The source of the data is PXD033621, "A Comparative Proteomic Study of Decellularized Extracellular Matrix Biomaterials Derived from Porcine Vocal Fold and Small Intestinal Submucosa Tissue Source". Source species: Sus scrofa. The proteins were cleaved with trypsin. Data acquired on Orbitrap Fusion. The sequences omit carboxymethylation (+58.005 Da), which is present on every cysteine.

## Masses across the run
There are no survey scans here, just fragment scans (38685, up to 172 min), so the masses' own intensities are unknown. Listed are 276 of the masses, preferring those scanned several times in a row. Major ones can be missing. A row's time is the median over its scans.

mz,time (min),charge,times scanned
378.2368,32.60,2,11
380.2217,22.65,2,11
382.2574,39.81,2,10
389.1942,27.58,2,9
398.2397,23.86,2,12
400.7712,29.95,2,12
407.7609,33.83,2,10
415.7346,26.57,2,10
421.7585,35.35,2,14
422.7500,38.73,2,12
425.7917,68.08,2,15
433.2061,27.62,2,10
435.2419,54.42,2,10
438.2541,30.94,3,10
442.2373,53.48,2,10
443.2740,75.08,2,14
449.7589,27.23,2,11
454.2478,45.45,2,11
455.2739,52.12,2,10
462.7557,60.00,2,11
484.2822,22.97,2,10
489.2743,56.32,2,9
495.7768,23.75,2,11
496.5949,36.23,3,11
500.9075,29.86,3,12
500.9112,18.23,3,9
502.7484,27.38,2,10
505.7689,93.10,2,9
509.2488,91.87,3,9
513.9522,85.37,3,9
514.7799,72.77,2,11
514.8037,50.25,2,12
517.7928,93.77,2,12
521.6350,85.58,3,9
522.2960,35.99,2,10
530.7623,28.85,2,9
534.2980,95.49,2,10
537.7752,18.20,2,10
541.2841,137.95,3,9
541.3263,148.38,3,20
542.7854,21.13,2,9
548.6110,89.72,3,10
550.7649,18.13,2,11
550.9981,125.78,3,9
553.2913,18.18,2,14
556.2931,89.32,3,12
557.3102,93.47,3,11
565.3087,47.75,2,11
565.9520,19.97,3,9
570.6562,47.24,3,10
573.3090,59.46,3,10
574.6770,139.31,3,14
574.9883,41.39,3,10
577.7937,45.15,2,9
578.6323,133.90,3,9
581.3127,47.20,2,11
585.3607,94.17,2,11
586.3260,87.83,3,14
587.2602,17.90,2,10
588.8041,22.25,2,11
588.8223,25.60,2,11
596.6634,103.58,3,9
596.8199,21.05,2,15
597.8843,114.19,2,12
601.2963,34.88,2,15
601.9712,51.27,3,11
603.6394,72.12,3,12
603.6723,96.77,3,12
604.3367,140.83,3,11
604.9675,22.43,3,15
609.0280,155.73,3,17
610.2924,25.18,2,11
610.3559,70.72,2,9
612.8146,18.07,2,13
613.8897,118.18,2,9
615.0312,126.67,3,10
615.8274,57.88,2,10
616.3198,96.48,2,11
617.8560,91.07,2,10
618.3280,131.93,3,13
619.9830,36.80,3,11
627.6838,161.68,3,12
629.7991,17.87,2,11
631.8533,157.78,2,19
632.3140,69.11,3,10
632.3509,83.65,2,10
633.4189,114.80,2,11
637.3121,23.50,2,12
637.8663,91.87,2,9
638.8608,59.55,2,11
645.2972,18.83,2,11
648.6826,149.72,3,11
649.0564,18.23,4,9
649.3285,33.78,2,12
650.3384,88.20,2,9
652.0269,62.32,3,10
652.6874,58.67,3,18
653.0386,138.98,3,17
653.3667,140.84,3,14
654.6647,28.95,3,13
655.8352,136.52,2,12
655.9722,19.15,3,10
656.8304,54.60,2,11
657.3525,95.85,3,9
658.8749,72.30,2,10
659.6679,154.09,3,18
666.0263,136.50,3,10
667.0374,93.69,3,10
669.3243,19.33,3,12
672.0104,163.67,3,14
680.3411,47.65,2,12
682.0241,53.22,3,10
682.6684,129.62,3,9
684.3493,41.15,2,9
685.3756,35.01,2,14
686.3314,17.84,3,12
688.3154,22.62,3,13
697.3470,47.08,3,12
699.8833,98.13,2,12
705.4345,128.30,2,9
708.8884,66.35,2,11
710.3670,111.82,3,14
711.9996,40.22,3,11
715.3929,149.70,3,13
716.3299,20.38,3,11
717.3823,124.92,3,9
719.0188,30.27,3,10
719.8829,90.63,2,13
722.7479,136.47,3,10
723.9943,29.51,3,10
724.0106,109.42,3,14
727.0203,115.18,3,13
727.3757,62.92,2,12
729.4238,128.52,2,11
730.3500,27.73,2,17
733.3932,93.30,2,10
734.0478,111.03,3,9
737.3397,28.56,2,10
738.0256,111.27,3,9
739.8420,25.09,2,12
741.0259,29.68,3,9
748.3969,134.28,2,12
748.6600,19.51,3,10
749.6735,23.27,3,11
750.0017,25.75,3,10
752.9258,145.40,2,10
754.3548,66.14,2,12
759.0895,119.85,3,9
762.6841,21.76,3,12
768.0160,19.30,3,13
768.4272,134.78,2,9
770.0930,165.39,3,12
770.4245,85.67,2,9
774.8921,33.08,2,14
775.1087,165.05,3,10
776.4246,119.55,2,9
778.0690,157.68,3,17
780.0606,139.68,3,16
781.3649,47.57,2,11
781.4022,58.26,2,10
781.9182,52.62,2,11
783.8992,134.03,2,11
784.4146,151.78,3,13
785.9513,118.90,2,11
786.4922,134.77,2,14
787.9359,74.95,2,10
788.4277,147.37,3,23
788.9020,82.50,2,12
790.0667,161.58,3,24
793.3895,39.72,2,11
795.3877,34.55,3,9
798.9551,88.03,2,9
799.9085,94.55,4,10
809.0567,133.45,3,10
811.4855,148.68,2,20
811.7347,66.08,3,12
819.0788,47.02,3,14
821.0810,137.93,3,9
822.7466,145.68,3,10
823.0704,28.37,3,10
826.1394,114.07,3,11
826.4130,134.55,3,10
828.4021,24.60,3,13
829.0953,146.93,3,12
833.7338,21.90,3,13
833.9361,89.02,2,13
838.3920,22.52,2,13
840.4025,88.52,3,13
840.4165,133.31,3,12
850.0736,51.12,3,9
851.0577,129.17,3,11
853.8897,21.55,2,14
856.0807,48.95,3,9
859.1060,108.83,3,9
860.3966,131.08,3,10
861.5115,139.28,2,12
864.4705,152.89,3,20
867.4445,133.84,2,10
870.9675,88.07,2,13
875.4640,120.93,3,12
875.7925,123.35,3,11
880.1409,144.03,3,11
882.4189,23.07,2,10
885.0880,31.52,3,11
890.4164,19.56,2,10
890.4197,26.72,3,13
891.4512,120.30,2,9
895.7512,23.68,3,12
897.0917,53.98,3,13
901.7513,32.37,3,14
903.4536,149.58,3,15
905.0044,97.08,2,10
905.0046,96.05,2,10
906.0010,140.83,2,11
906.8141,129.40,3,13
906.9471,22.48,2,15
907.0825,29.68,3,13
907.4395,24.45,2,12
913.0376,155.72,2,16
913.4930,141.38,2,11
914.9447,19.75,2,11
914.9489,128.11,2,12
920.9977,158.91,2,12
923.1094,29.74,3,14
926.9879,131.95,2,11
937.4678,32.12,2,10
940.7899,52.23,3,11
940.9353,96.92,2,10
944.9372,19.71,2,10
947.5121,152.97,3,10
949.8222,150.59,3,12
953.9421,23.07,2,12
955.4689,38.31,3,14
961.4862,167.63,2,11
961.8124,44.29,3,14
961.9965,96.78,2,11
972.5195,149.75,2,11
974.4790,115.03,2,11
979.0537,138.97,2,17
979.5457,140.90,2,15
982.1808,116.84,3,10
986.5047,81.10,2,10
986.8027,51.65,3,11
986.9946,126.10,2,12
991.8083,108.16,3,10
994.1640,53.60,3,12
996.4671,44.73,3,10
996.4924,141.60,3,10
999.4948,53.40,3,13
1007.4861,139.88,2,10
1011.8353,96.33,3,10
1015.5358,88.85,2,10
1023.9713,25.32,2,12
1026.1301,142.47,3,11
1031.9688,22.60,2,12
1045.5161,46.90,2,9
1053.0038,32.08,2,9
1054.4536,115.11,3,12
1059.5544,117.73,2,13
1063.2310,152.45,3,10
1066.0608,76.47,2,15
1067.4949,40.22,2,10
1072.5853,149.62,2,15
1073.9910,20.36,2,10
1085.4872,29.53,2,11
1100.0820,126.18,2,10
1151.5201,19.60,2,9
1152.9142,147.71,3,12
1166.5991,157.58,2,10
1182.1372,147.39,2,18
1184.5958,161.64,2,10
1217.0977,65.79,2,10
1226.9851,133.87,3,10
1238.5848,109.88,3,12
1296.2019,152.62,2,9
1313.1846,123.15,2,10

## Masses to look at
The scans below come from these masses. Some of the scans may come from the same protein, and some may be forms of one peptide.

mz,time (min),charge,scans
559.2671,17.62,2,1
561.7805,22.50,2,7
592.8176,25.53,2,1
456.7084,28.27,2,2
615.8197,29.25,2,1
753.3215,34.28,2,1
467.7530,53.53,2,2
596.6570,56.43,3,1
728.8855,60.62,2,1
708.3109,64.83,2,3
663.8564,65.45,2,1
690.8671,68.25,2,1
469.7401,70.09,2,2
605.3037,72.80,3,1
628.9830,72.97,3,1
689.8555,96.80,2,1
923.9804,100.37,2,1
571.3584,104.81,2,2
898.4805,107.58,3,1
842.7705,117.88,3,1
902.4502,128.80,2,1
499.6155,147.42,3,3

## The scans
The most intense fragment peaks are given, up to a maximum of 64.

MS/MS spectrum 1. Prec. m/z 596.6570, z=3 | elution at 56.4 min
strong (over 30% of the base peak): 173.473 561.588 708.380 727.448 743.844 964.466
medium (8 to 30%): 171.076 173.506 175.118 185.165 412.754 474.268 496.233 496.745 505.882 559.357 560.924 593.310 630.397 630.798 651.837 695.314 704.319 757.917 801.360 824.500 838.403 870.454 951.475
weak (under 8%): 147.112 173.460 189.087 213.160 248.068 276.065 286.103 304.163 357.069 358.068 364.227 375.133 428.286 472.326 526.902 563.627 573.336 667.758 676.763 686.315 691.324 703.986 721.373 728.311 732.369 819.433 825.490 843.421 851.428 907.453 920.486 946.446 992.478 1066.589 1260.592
Sequence: VWAHVAGADGPPASVVVR
Assignment confidence: 99%
Source protein: Collagen alpha-1(VII) chain (COL7A1, F1SKM1)
Ions assigned: 175.118: y1 | 364.227: y7++ | 412.754: y8++ | 472.326: y4 | 559.357: y5 | 630.397: y6 | 721.373: b7 | 727.448: y7 | 824.500: y8 | 907.453: b9 | 946.446: b10-H2O | 964.466: b10

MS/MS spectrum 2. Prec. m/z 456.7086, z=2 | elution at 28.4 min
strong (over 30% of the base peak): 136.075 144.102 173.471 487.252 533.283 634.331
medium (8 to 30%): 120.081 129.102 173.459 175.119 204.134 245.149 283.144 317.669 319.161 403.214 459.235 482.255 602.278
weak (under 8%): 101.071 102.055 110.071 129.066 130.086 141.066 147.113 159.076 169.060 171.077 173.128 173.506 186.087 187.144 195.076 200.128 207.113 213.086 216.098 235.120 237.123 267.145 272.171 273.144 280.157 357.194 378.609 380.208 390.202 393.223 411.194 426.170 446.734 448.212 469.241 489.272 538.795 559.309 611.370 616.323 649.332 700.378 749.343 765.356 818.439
Sequence: YPFDADGK
Assignment confidence: 90%
Source protein: C2H2-type domain-containing protein (A0A8D0QGE4)
Ions assigned: 120.081: immonium F | 129.102: y1-H2O | 130.086: y1-NH3 | 136.075: immonium Y | 147.113: y1 | 204.134: y2 | 319.161: y3 | 390.202: y4 | 749.343: y7

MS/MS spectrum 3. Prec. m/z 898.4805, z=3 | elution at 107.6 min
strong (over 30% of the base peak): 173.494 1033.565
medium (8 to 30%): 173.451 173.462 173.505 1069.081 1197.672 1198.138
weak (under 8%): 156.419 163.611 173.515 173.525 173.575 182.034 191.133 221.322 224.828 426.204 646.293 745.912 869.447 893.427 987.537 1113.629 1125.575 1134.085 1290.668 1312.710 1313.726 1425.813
Sequence: ISVGAEAPSTVGAQLDPIQLSIFSHR
Assignment confidence: 90%
Source protein: 5-oxoprolinase, ATP-hydrolysing (A0A8D0V9D6)
Ions assigned: 987.537: y8 | 1033.565: y19++ | 1069.081: y20++ | 1197.672: y10 | 1290.668: y25++ | 1312.710: y11 | 1425.813: y12

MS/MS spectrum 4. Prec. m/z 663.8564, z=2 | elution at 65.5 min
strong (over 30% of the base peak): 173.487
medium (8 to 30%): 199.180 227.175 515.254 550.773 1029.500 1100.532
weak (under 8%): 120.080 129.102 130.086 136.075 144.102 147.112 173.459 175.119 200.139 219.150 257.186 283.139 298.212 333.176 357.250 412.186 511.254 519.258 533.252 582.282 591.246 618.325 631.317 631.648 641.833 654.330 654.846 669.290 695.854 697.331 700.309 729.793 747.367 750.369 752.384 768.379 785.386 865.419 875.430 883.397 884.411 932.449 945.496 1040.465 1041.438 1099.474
Sequence: LLAPGQEVWADK
Assignment confidence: 99%
Source protein: Fc gamma binding protein (FCGBP, A0A8D1ZJ65)
Ions assigned: 129.102: y1-H2O | 130.086: y1-NH3 | 147.112: y1 | 199.180: a2 | 227.175: b2 | 283.139: int. PGQ | 298.212: b3 | 333.176: y3 | 511.254: int. PGQEV | 515.254: y9++ | 519.258: y4 | 550.773: y10++ | 618.325: y5 | 654.846: p-H2O++ | 697.331: int. PGQEVW | 747.367: y6 | 875.430: y7 | 932.449: y8 | 1029.500: y9 | 1100.532: y10

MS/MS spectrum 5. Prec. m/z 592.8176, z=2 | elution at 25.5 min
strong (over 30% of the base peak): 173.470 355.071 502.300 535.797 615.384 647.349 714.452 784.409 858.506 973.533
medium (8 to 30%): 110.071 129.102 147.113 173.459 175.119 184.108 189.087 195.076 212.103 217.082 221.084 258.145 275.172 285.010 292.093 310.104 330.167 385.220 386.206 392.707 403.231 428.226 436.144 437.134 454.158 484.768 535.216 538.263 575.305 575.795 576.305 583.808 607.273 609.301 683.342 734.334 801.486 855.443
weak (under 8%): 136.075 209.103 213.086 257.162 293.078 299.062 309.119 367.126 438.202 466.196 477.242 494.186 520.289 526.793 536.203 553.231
Sequence: NPDGSVLVQQK
Assignment confidence: 99%
Source protein: Fc gamma binding protein (FCGBP, A0A8D1ZJ65)
Ions assigned: 129.102: y1-H2O | 147.113: y1 | 184.108: a2 | 195.076: b2-NH3 | 212.103: b2 | 213.086: int. PD | 257.162: y2-H2O | 258.145: y2-NH3 | 275.172: y2 | 309.119: b3-H2O | 310.104: b3-NH3 | 367.126: b4-NH3 | 385.220: y3-H2O | 386.206: y3-NH3 | 403.231: y3 | 454.158: b5-NH3 | 502.300: y4 | 526.793: y10-H2O++ | 535.797: y10++ | 553.231: b6-NH3 | 583.808: p-H2O++ | 615.384: y5 | 683.342: b7 | 714.452: y6 | 801.486: y7 | 858.506: y8 | 973.533: y9

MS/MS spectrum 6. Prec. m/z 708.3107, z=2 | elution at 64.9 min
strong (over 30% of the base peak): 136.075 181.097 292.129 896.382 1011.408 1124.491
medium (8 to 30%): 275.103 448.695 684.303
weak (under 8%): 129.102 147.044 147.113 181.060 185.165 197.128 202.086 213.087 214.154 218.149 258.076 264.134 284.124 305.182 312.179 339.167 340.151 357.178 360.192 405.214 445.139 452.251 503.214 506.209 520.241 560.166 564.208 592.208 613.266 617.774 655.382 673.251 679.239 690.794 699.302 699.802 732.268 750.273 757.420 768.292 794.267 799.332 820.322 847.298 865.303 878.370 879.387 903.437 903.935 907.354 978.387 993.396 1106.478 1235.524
Sequence: YQIDPDACFSAK
Assignment confidence: 99%
Source protein: Non-selective voltage-gated ion channel VDAC1 (VDAC1, Q9MZ16)
Ions assigned: 129.102: y1-H2O | 136.075: immonium Y | 147.113: y1 | 213.087: int. DP | 218.149: y2 | 264.134: a2 | 275.103: b2-NH3 | 284.124: int. PDA | 292.129: b2 | 305.182: y3 | 357.178: int. QID | 405.214: b3 | 445.139: int. PDAC | 448.695: y8++ | 452.251: y4 | 503.214: b4-NH3 | 506.209: y9++ | 520.241: b4 | 592.208: int. PDACF | 613.266: y5 | 617.774: y11-H2O++ | 679.239: int. PDACFS | 684.303: y6 | 699.302: p-H2O++ | 699.802: p-NH3++ | 799.332: y7 | 878.370: y8-H2O | 896.382: y8 | 993.396: y9-H2O | 1011.408: y9 | 1106.478: y10-H2O | 1124.491: y10 | 1235.524: y11-NH3

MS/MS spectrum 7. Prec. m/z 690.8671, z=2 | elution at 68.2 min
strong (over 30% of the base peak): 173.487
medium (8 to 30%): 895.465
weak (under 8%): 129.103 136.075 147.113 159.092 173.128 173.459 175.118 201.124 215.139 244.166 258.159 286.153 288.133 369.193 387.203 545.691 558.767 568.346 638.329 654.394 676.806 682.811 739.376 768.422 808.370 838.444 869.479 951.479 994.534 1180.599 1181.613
Sequence: VTWVGVTGATAYR
Assignment confidence: 99%
Source protein: Collagen alpha-1(VII) chain (COL7A1, F1SKM1)
Ions assigned: 136.075: immonium Y | 159.092: immonium W | 173.128: a2 | 175.118: y1 | 201.124: b2 | 369.193: b3-H2O | 387.203: b3 | 638.329: y6 | 739.376: y7 | 838.444: y8 | 895.465: y9 | 994.534: y10

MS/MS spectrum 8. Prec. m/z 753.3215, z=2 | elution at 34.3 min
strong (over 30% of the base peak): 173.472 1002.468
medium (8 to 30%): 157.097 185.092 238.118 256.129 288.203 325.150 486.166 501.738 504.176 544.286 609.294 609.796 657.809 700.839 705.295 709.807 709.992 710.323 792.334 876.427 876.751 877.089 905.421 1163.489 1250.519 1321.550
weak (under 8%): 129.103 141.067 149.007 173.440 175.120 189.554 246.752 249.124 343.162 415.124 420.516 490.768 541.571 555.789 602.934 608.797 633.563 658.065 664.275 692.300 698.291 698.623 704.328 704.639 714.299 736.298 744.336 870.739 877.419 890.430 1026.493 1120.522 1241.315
Sequence: SPASCPLSCPANSR
Assignment confidence: 99%
Source protein: Fc gamma binding protein (FCGBP, A0A8D1ZJ65)
Ions assigned: 157.097: a2 | 175.120: y1 | 185.092: b2 | 238.118: b3-H2O | 256.129: b3 | 325.150: b4-H2O | 343.162: b4 | 486.166: b5-H2O | 501.738: y9++ | 504.176: b5 | 544.286: y5 | 705.295: y6 | 709.807: y13++ | 792.334: y7 | 905.421: y8 | 1002.468: y9 | 1163.489: y10 | 1250.519: y11 | 1321.550: y12

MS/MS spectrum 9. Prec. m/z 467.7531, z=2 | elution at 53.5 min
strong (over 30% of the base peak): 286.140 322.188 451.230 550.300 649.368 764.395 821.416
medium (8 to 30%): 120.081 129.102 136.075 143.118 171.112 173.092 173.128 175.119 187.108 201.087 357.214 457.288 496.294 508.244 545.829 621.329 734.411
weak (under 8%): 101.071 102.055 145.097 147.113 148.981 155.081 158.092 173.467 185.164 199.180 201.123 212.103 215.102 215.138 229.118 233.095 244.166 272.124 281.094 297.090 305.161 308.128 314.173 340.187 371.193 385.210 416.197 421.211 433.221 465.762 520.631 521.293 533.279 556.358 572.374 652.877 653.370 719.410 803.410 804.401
Sequence: LGDVVEFR
Assignment confidence: 99%
Source protein: cytochrome-b5 reductase (A0A8D0WV32)
Ions assigned: 102.055: immonium E | 120.081: immonium F | 143.118: a2 | 158.092: y1-NH3 | 171.112: b2 | 175.119: y1 | 187.108: int. DV-CO | 201.123: int. VE-CO | 215.102: int. DV | 229.118: int. VE | 272.124: int. GDV | 286.140: b3 | 305.161: y2-NH3 | 314.173: int. DVV | 322.188: y2 | 357.214: a4 | 371.193: int. GDVV | 385.210: b4 | 433.221: y3-H2O | 451.230: y3 | 550.300: y4 | 649.368: y5 | 764.395: y6 | 803.410: y7-H2O | 821.416: y7

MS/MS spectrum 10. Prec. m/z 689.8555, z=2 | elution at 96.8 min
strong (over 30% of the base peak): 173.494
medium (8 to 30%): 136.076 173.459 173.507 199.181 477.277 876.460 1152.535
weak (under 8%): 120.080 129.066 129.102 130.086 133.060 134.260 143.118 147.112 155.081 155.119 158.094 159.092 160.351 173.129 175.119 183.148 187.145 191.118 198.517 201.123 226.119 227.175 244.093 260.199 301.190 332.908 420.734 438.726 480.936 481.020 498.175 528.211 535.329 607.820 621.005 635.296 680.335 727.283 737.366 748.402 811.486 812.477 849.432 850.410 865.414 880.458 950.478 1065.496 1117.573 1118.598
Sequence: ILSDTTLWLCR
Assignment confidence: 99%
Source protein: Pyridoxal-dependent decarboxylase domain-containing protein 1 (A0A8D1W975)
Ions assigned: 158.094: y1-NH3 | 159.092: immonium W | 175.119: y1 | 199.181: a2 | 227.175: b2 | 635.296: y4 | 849.432: y6 | 950.478: y7 | 1065.496: y8 | 1152.535: y9

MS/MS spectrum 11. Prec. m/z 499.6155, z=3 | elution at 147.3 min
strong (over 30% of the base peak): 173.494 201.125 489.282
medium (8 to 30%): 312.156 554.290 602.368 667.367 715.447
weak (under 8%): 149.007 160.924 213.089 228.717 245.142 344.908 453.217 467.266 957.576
Sequence: DLPDVLELISQVR
Assignment confidence: 90%
Source protein: Signal recognition particle subunit SRP68 (SRP68, F1RW08)
Ions assigned: 201.125: a2 | 245.142: y4++ | 312.156: int. PDV | 489.282: y4 | 602.368: y5 | 667.367: int. PDVLEL | 715.447: y6 | 957.576: y8

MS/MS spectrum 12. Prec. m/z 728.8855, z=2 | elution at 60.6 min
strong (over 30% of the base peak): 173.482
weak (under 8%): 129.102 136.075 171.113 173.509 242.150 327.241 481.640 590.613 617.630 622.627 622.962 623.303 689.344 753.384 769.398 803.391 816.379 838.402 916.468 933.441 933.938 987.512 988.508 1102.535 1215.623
Sequence: VAAIDALNN[Deamidated]GELQK
Assignment confidence: 80%
Close rivals: another sequence or form (confidence 20%)
Source protein: ST13 Hsp70 interacting protein (A0A8D0VB36), if the peptide is right
Ions assigned: 129.102: y1-H2O | 171.113: b2 | 242.150: b3 | 689.344: y6 | 803.391: y7 | 916.468: y8 | 987.512: y9 | 988.508: y9 M+1 | 1102.535: y10 | 1215.623: y11

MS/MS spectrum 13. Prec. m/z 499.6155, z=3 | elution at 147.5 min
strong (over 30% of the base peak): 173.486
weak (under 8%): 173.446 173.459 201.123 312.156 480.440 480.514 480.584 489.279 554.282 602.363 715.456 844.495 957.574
The same precursor as scan 11 and at about the same time. The peaks in common include that scan's y4, y5 and y8.
Sequence: DLPDVLELISQVR
Assignment confidence: 90%
Source protein: Signal recognition particle subunit SRP68 (SRP68, F1RW08)
Ions assigned: 201.123: a2 | 489.279: y4 | 602.363: y5 | 844.495: y7 | 957.574: y8

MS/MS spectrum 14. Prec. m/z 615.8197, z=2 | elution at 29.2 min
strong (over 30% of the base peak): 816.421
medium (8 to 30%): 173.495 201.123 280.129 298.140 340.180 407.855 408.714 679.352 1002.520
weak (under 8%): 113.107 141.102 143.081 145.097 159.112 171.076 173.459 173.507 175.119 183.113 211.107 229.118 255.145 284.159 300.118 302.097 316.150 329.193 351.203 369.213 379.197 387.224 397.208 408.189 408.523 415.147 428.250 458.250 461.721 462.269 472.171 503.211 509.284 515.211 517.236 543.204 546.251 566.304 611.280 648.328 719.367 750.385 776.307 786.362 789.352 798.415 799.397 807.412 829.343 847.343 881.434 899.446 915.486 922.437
Sequence: EVSVPAGETSVR
Assignment confidence: 99%
Source protein: Collagen alpha-1(VII) chain (COL7A1, F1SKM1)
Ions assigned: 175.119: y1 | 201.123: a2 | 211.107: b2-H2O | 229.118: b2 | 284.159: int. SVP | 298.140: b3-H2O | 316.150: b3 | 397.208: b4-H2O | 408.714: y8++ | 458.250: y9++ | 462.269: y4 | 648.328: y6 | 719.367: y7 | 798.415: y8-H2O | 799.397: y8-NH3 | 816.421: y8 | 915.486: y9 | 1002.520: y10

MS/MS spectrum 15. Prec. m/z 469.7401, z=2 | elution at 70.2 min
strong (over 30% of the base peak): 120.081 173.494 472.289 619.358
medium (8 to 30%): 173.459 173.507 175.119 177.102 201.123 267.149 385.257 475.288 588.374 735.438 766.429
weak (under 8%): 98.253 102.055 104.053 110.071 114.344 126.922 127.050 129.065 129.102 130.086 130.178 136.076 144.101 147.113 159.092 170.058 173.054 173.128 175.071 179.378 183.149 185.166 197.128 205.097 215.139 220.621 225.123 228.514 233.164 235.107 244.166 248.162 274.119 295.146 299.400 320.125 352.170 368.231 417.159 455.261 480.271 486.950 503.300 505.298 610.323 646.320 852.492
Sequence: GDFFSPIR
Assignment confidence: 99%
Source protein: Collagen alpha-1(VII) chain (COL7A1, F1SKM1)
Ions assigned: 120.081: immonium F | 173.054: b2 | 175.119: y1 | 320.125: b3 | 368.231: y3-NH3 | 385.257: y3 | 455.261: y4-NH3 | 472.289: y4 | 619.358: y5 | 766.429: y6

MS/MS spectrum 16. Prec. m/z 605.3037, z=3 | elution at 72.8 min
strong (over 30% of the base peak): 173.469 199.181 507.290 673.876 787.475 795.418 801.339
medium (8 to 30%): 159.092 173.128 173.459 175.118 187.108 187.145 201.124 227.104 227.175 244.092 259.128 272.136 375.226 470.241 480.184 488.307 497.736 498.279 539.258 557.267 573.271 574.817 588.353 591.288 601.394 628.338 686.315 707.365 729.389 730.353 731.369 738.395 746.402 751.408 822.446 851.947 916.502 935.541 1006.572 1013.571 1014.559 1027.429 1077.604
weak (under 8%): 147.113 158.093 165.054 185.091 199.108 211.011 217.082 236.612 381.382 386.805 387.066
Sequence: RDPTSEDPEWILVEK
Assignment confidence: 99%
Source protein: a variant or close relative of Reticulocalbin-2 (RCN2, A0A4X1TWE4)
Ions assigned: 147.113: y1 | 159.092: immonium W | 259.128: y2-NH3 | 272.136: b2 | 375.226: y3 | 470.241: b4 | 488.307: y4 | 498.279: y8-H2O++ | 507.290: y8++ | 539.258: b5-H2O | 557.267: b5 | 601.394: y5 | 686.315: b6 | 787.475: y6 | 801.339: b7 | 1013.571: y8 | 1027.429: b9

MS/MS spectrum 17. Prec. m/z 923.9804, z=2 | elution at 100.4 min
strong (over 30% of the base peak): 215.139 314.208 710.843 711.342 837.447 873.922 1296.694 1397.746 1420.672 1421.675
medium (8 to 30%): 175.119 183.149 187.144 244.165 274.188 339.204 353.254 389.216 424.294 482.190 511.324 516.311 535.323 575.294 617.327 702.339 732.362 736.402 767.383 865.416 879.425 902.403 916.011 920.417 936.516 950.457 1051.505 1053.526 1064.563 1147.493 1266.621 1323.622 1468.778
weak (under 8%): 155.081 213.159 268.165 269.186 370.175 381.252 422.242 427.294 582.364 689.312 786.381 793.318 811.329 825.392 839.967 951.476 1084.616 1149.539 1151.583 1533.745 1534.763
Sequence: TLVLPGSQTAFDLDDVR
Assignment confidence: 99%
Source protein: Collagen alpha-1(VII) chain (COL7A1, F1SKM1)
Ions assigned: 175.119: y1 | 187.144: a2 | 215.139: b2 | 268.165: int. LPG | 274.188: y2 | 314.208: b3 | 370.175: int. PGSQ | 389.216: y3 | 427.294: b4 | 617.327: y5 | 702.339: y13-NH3++ | 710.843: y13++ | 711.342: y13++ M+1 | 732.362: y6 | 767.383: y14++ | 879.425: y7 | 950.457: y8 | 1051.505: y9 | 1266.621: y11 | 1323.622: y12 | 1420.672: y13 | 1421.675: y13 M+1 | 1533.745: y14

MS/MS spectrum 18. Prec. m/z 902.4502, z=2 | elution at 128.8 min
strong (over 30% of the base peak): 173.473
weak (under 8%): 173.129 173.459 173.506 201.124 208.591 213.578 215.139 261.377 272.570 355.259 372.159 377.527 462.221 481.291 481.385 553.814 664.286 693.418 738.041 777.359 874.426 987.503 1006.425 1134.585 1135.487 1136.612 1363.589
Sequence: NAPCILFIDEIDAVGR
Assignment confidence: 60%
Close rivals: another sequence or form (confidence 40%)
Source protein: AAA+ ATPase domain-containing protein (A0A8D1IIK5), if the peptide is right
Ions assigned: 874.426: y8 | 987.503: y9 | 1134.585: y10

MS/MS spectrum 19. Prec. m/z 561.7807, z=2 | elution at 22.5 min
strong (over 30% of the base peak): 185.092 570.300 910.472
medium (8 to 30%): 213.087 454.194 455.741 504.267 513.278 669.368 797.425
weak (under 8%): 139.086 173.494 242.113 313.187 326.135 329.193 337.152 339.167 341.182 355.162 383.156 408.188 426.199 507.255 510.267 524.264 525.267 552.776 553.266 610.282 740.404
Sequence: no confident match

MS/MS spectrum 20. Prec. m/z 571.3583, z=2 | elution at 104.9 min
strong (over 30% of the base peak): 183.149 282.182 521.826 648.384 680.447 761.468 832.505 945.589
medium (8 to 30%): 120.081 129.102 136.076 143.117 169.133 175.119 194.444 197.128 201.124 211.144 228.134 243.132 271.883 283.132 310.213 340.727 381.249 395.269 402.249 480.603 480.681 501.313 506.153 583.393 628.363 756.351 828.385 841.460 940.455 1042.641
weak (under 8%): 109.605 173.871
Sequence: VPLALFVLNR
Assignment confidence: 99%
Source protein: Xaa-Pro dipeptidase (PEPD, A0A8D0NEP1)
Ions assigned: 120.081: immonium F | 169.133: a2 | 175.119: y1 | 183.149: int. PL-CO | 197.128: b2 | 211.144: int. PL | 228.134: int. LN | 282.182: int. PLA | 310.213: b3 | 381.249: b4 | 395.269: int. PLAL | 402.249: y3 | 501.313: y4 | 521.826: y9++ | 648.384: y5 | 761.468: y6 | 832.505: y7 | 945.589: y8 | 1042.641: y9

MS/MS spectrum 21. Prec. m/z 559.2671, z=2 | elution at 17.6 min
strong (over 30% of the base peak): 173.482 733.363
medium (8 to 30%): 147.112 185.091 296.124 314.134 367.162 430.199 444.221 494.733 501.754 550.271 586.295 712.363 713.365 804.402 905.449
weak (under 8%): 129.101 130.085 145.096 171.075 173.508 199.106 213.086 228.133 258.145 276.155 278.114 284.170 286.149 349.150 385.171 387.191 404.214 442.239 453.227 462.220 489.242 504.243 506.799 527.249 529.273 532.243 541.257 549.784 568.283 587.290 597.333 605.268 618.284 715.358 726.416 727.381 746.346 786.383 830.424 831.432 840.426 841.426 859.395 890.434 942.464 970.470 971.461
Sequence: DPTAFGSGTHK
Assignment confidence: 99%
Source protein: Hyaluronan and proteoglycan link protein 1 (HAPLN1, P10859)
Ions assigned: 129.101: y1-H2O | 130.085: y1-NH3 | 147.112: y1 | 185.091: a2 | 199.106: int. PT | 213.086: b2 | 284.170: y2 | 296.124: b3-H2O | 314.134: b3 | 349.150: int. FGSG | 367.162: b4-H2O | 385.171: b4 | 442.239: y4 | 444.221: y9-H2O++ | 453.227: y9++ | 501.754: y10++ | 504.243: a5 | 529.273: y5 | 532.243: b5 | 568.283: y6-H2O | 586.295: y6 | 715.358: y7-H2O | 733.363: y7 | 786.383: y8-H2O | 804.402: y8 | 905.449: y9

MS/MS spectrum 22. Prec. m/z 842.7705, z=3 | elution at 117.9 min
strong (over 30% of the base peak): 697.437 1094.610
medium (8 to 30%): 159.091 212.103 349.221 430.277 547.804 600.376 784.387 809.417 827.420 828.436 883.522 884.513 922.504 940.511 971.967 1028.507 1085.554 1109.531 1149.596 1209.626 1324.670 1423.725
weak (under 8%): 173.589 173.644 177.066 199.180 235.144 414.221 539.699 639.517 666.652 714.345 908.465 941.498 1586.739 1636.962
Sequence: QEVAGTAGLLYVDDPNWPGIGVVR
Assignment confidence: 99%
Source protein: Pyridoxal-dependent decarboxylase domain-containing protein 1 (A0A8D1W975)
Ions assigned: 159.091: immonium W | 212.103: int. PN | 349.221: y7++ | 430.277: y4 | 547.804: y10++ | 600.376: y6 | 697.437: y7 | 714.345: b8 | 809.417: b9-H2O | 827.420: b9 | 883.522: y8 | 922.504: b10-H2O | 940.511: b10 | 1085.554: y21++ | 1094.610: y10 | 1209.626: y11 | 1324.670: y12 | 1423.725: y13

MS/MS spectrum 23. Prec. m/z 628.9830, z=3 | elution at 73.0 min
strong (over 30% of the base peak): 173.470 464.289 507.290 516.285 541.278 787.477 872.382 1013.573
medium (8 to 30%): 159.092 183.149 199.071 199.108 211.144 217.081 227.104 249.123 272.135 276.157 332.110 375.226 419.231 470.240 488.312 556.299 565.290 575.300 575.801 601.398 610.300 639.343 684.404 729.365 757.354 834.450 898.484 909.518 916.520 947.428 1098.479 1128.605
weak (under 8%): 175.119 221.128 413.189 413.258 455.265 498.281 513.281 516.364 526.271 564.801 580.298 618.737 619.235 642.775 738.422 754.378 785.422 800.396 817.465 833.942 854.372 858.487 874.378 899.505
Sequence: RDPTASEDPEWILVEK
Assignment confidence: 99%
Source protein: Reticulocalbin-2 (RCN2, A0A4X1TWE4)
Ions assigned: 159.092: immonium W | 199.108: int. PT | 227.104: int. PE | 272.135: b2 | 276.157: y2 | 332.110: int. SED | 375.226: y3 | 413.189: int. PEW | 413.258: int. WIL | 470.240: b4 | 488.312: y4 | 498.281: y8-H2O++ | 507.290: y8++ | 513.281: a5 | 526.271: int. PEWI | 541.278: b5 | 564.801: y9++ | 601.398: y5 | 610.300: b6-H2O | 738.422: int. PEWILV | 757.354: b7 | 787.477: y6 | 854.372: b8-H2O | 872.382: b8 | 916.520: y7 | 1013.573: y8 | 1098.479: b10 | 1128.605: y9

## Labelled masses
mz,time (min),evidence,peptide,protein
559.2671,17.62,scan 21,DPTAFGSGTHK,HAPLN1
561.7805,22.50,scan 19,unlabelled,-
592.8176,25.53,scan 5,NPDGSVLVQQK,FCGBP
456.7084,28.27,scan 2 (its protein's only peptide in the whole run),YPFDADGK,C2H2-type domain-containing protein (A0A8D0QGE4) (rests on one peptide)
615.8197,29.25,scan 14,EVSVPAGETSVR,COL7A1
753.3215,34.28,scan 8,SPASCPLSCPANSR,FCGBP
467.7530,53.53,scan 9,LGDVVEFR,cytochrome-b5 reductase (A0A8D0WV32)
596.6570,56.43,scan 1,VWAHVAGADGPPASVVVR,COL7A1
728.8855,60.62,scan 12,VAAIDALNN[Deamidated]GELQK (uncertain),"ST13 Hsp70 interacting protein (A0A8D0VB36), if the peptide is right"
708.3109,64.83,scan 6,YQIDPDACFSAK,VDAC1
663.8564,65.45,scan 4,LLAPGQEVWADK,FCGBP
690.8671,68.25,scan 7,VTWVGVTGATAYR,COL7A1
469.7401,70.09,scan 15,GDFFSPIR,COL7A1
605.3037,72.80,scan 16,RDPTSEDPEWILVEK,a variant or close relative of RCN2
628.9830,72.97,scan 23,RDPTASEDPEWILVEK,RCN2
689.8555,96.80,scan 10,ILSDTTLWLCR,Pyridoxal-dependent decarboxylase domain-containing protein 1 (A0A8D1W975)
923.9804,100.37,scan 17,TLVLPGSQTAFDLDDVR,COL7A1
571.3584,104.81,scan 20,VPLALFVLNR,PEPD
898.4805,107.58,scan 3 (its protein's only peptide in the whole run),ISVGAEAPSTVGAQLDPIQLSIFSHR,"5-oxoprolinase, ATP-hydrolysing (A0A8D0V9D6) (rests on one peptide)"
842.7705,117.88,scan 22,QEVAGTAGLLYVDDPNWPGIGVVR,Pyridoxal-dependent decarboxylase domain-containing protein 1 (A0A8D1W975)
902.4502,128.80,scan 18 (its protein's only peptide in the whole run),NAPCILFIDEIDAVGR (uncertain),"AAA+ ATPase domain-containing protein (A0A8D1IIK5), if the peptide is right (rests on one peptide)"
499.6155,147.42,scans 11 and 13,DLPDVLELISQVR,SRP68

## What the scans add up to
- Scans 1, 7, 14, 15 and 17: 5 peptides of Collagen alpha-1(VII) chain (COL7A1, F1SKM1). These scans cover residues 282-293, 550-566, 753-770, 794-806 and 1171-1178 of its 2938 residues.
- Scans 4, 5 and 8: 3 peptides of Fc gamma binding protein (FCGBP, A0A8D1ZJ65). These scans cover residues 294-307, 364-375 and 2487-2497 of its 2559 residues.
- Scans 10 and 22: 2 peptides of Pyridoxal-dependent decarboxylase domain-containing protein 1 (A0A8D1W975). These scans cover residues 195-205 and 579-602 of its 864 residues.
- Scans 16 and 23: 2 peptides of Reticulocalbin-2 (RCN2, A0A4X1TWE4) or of its close relatives.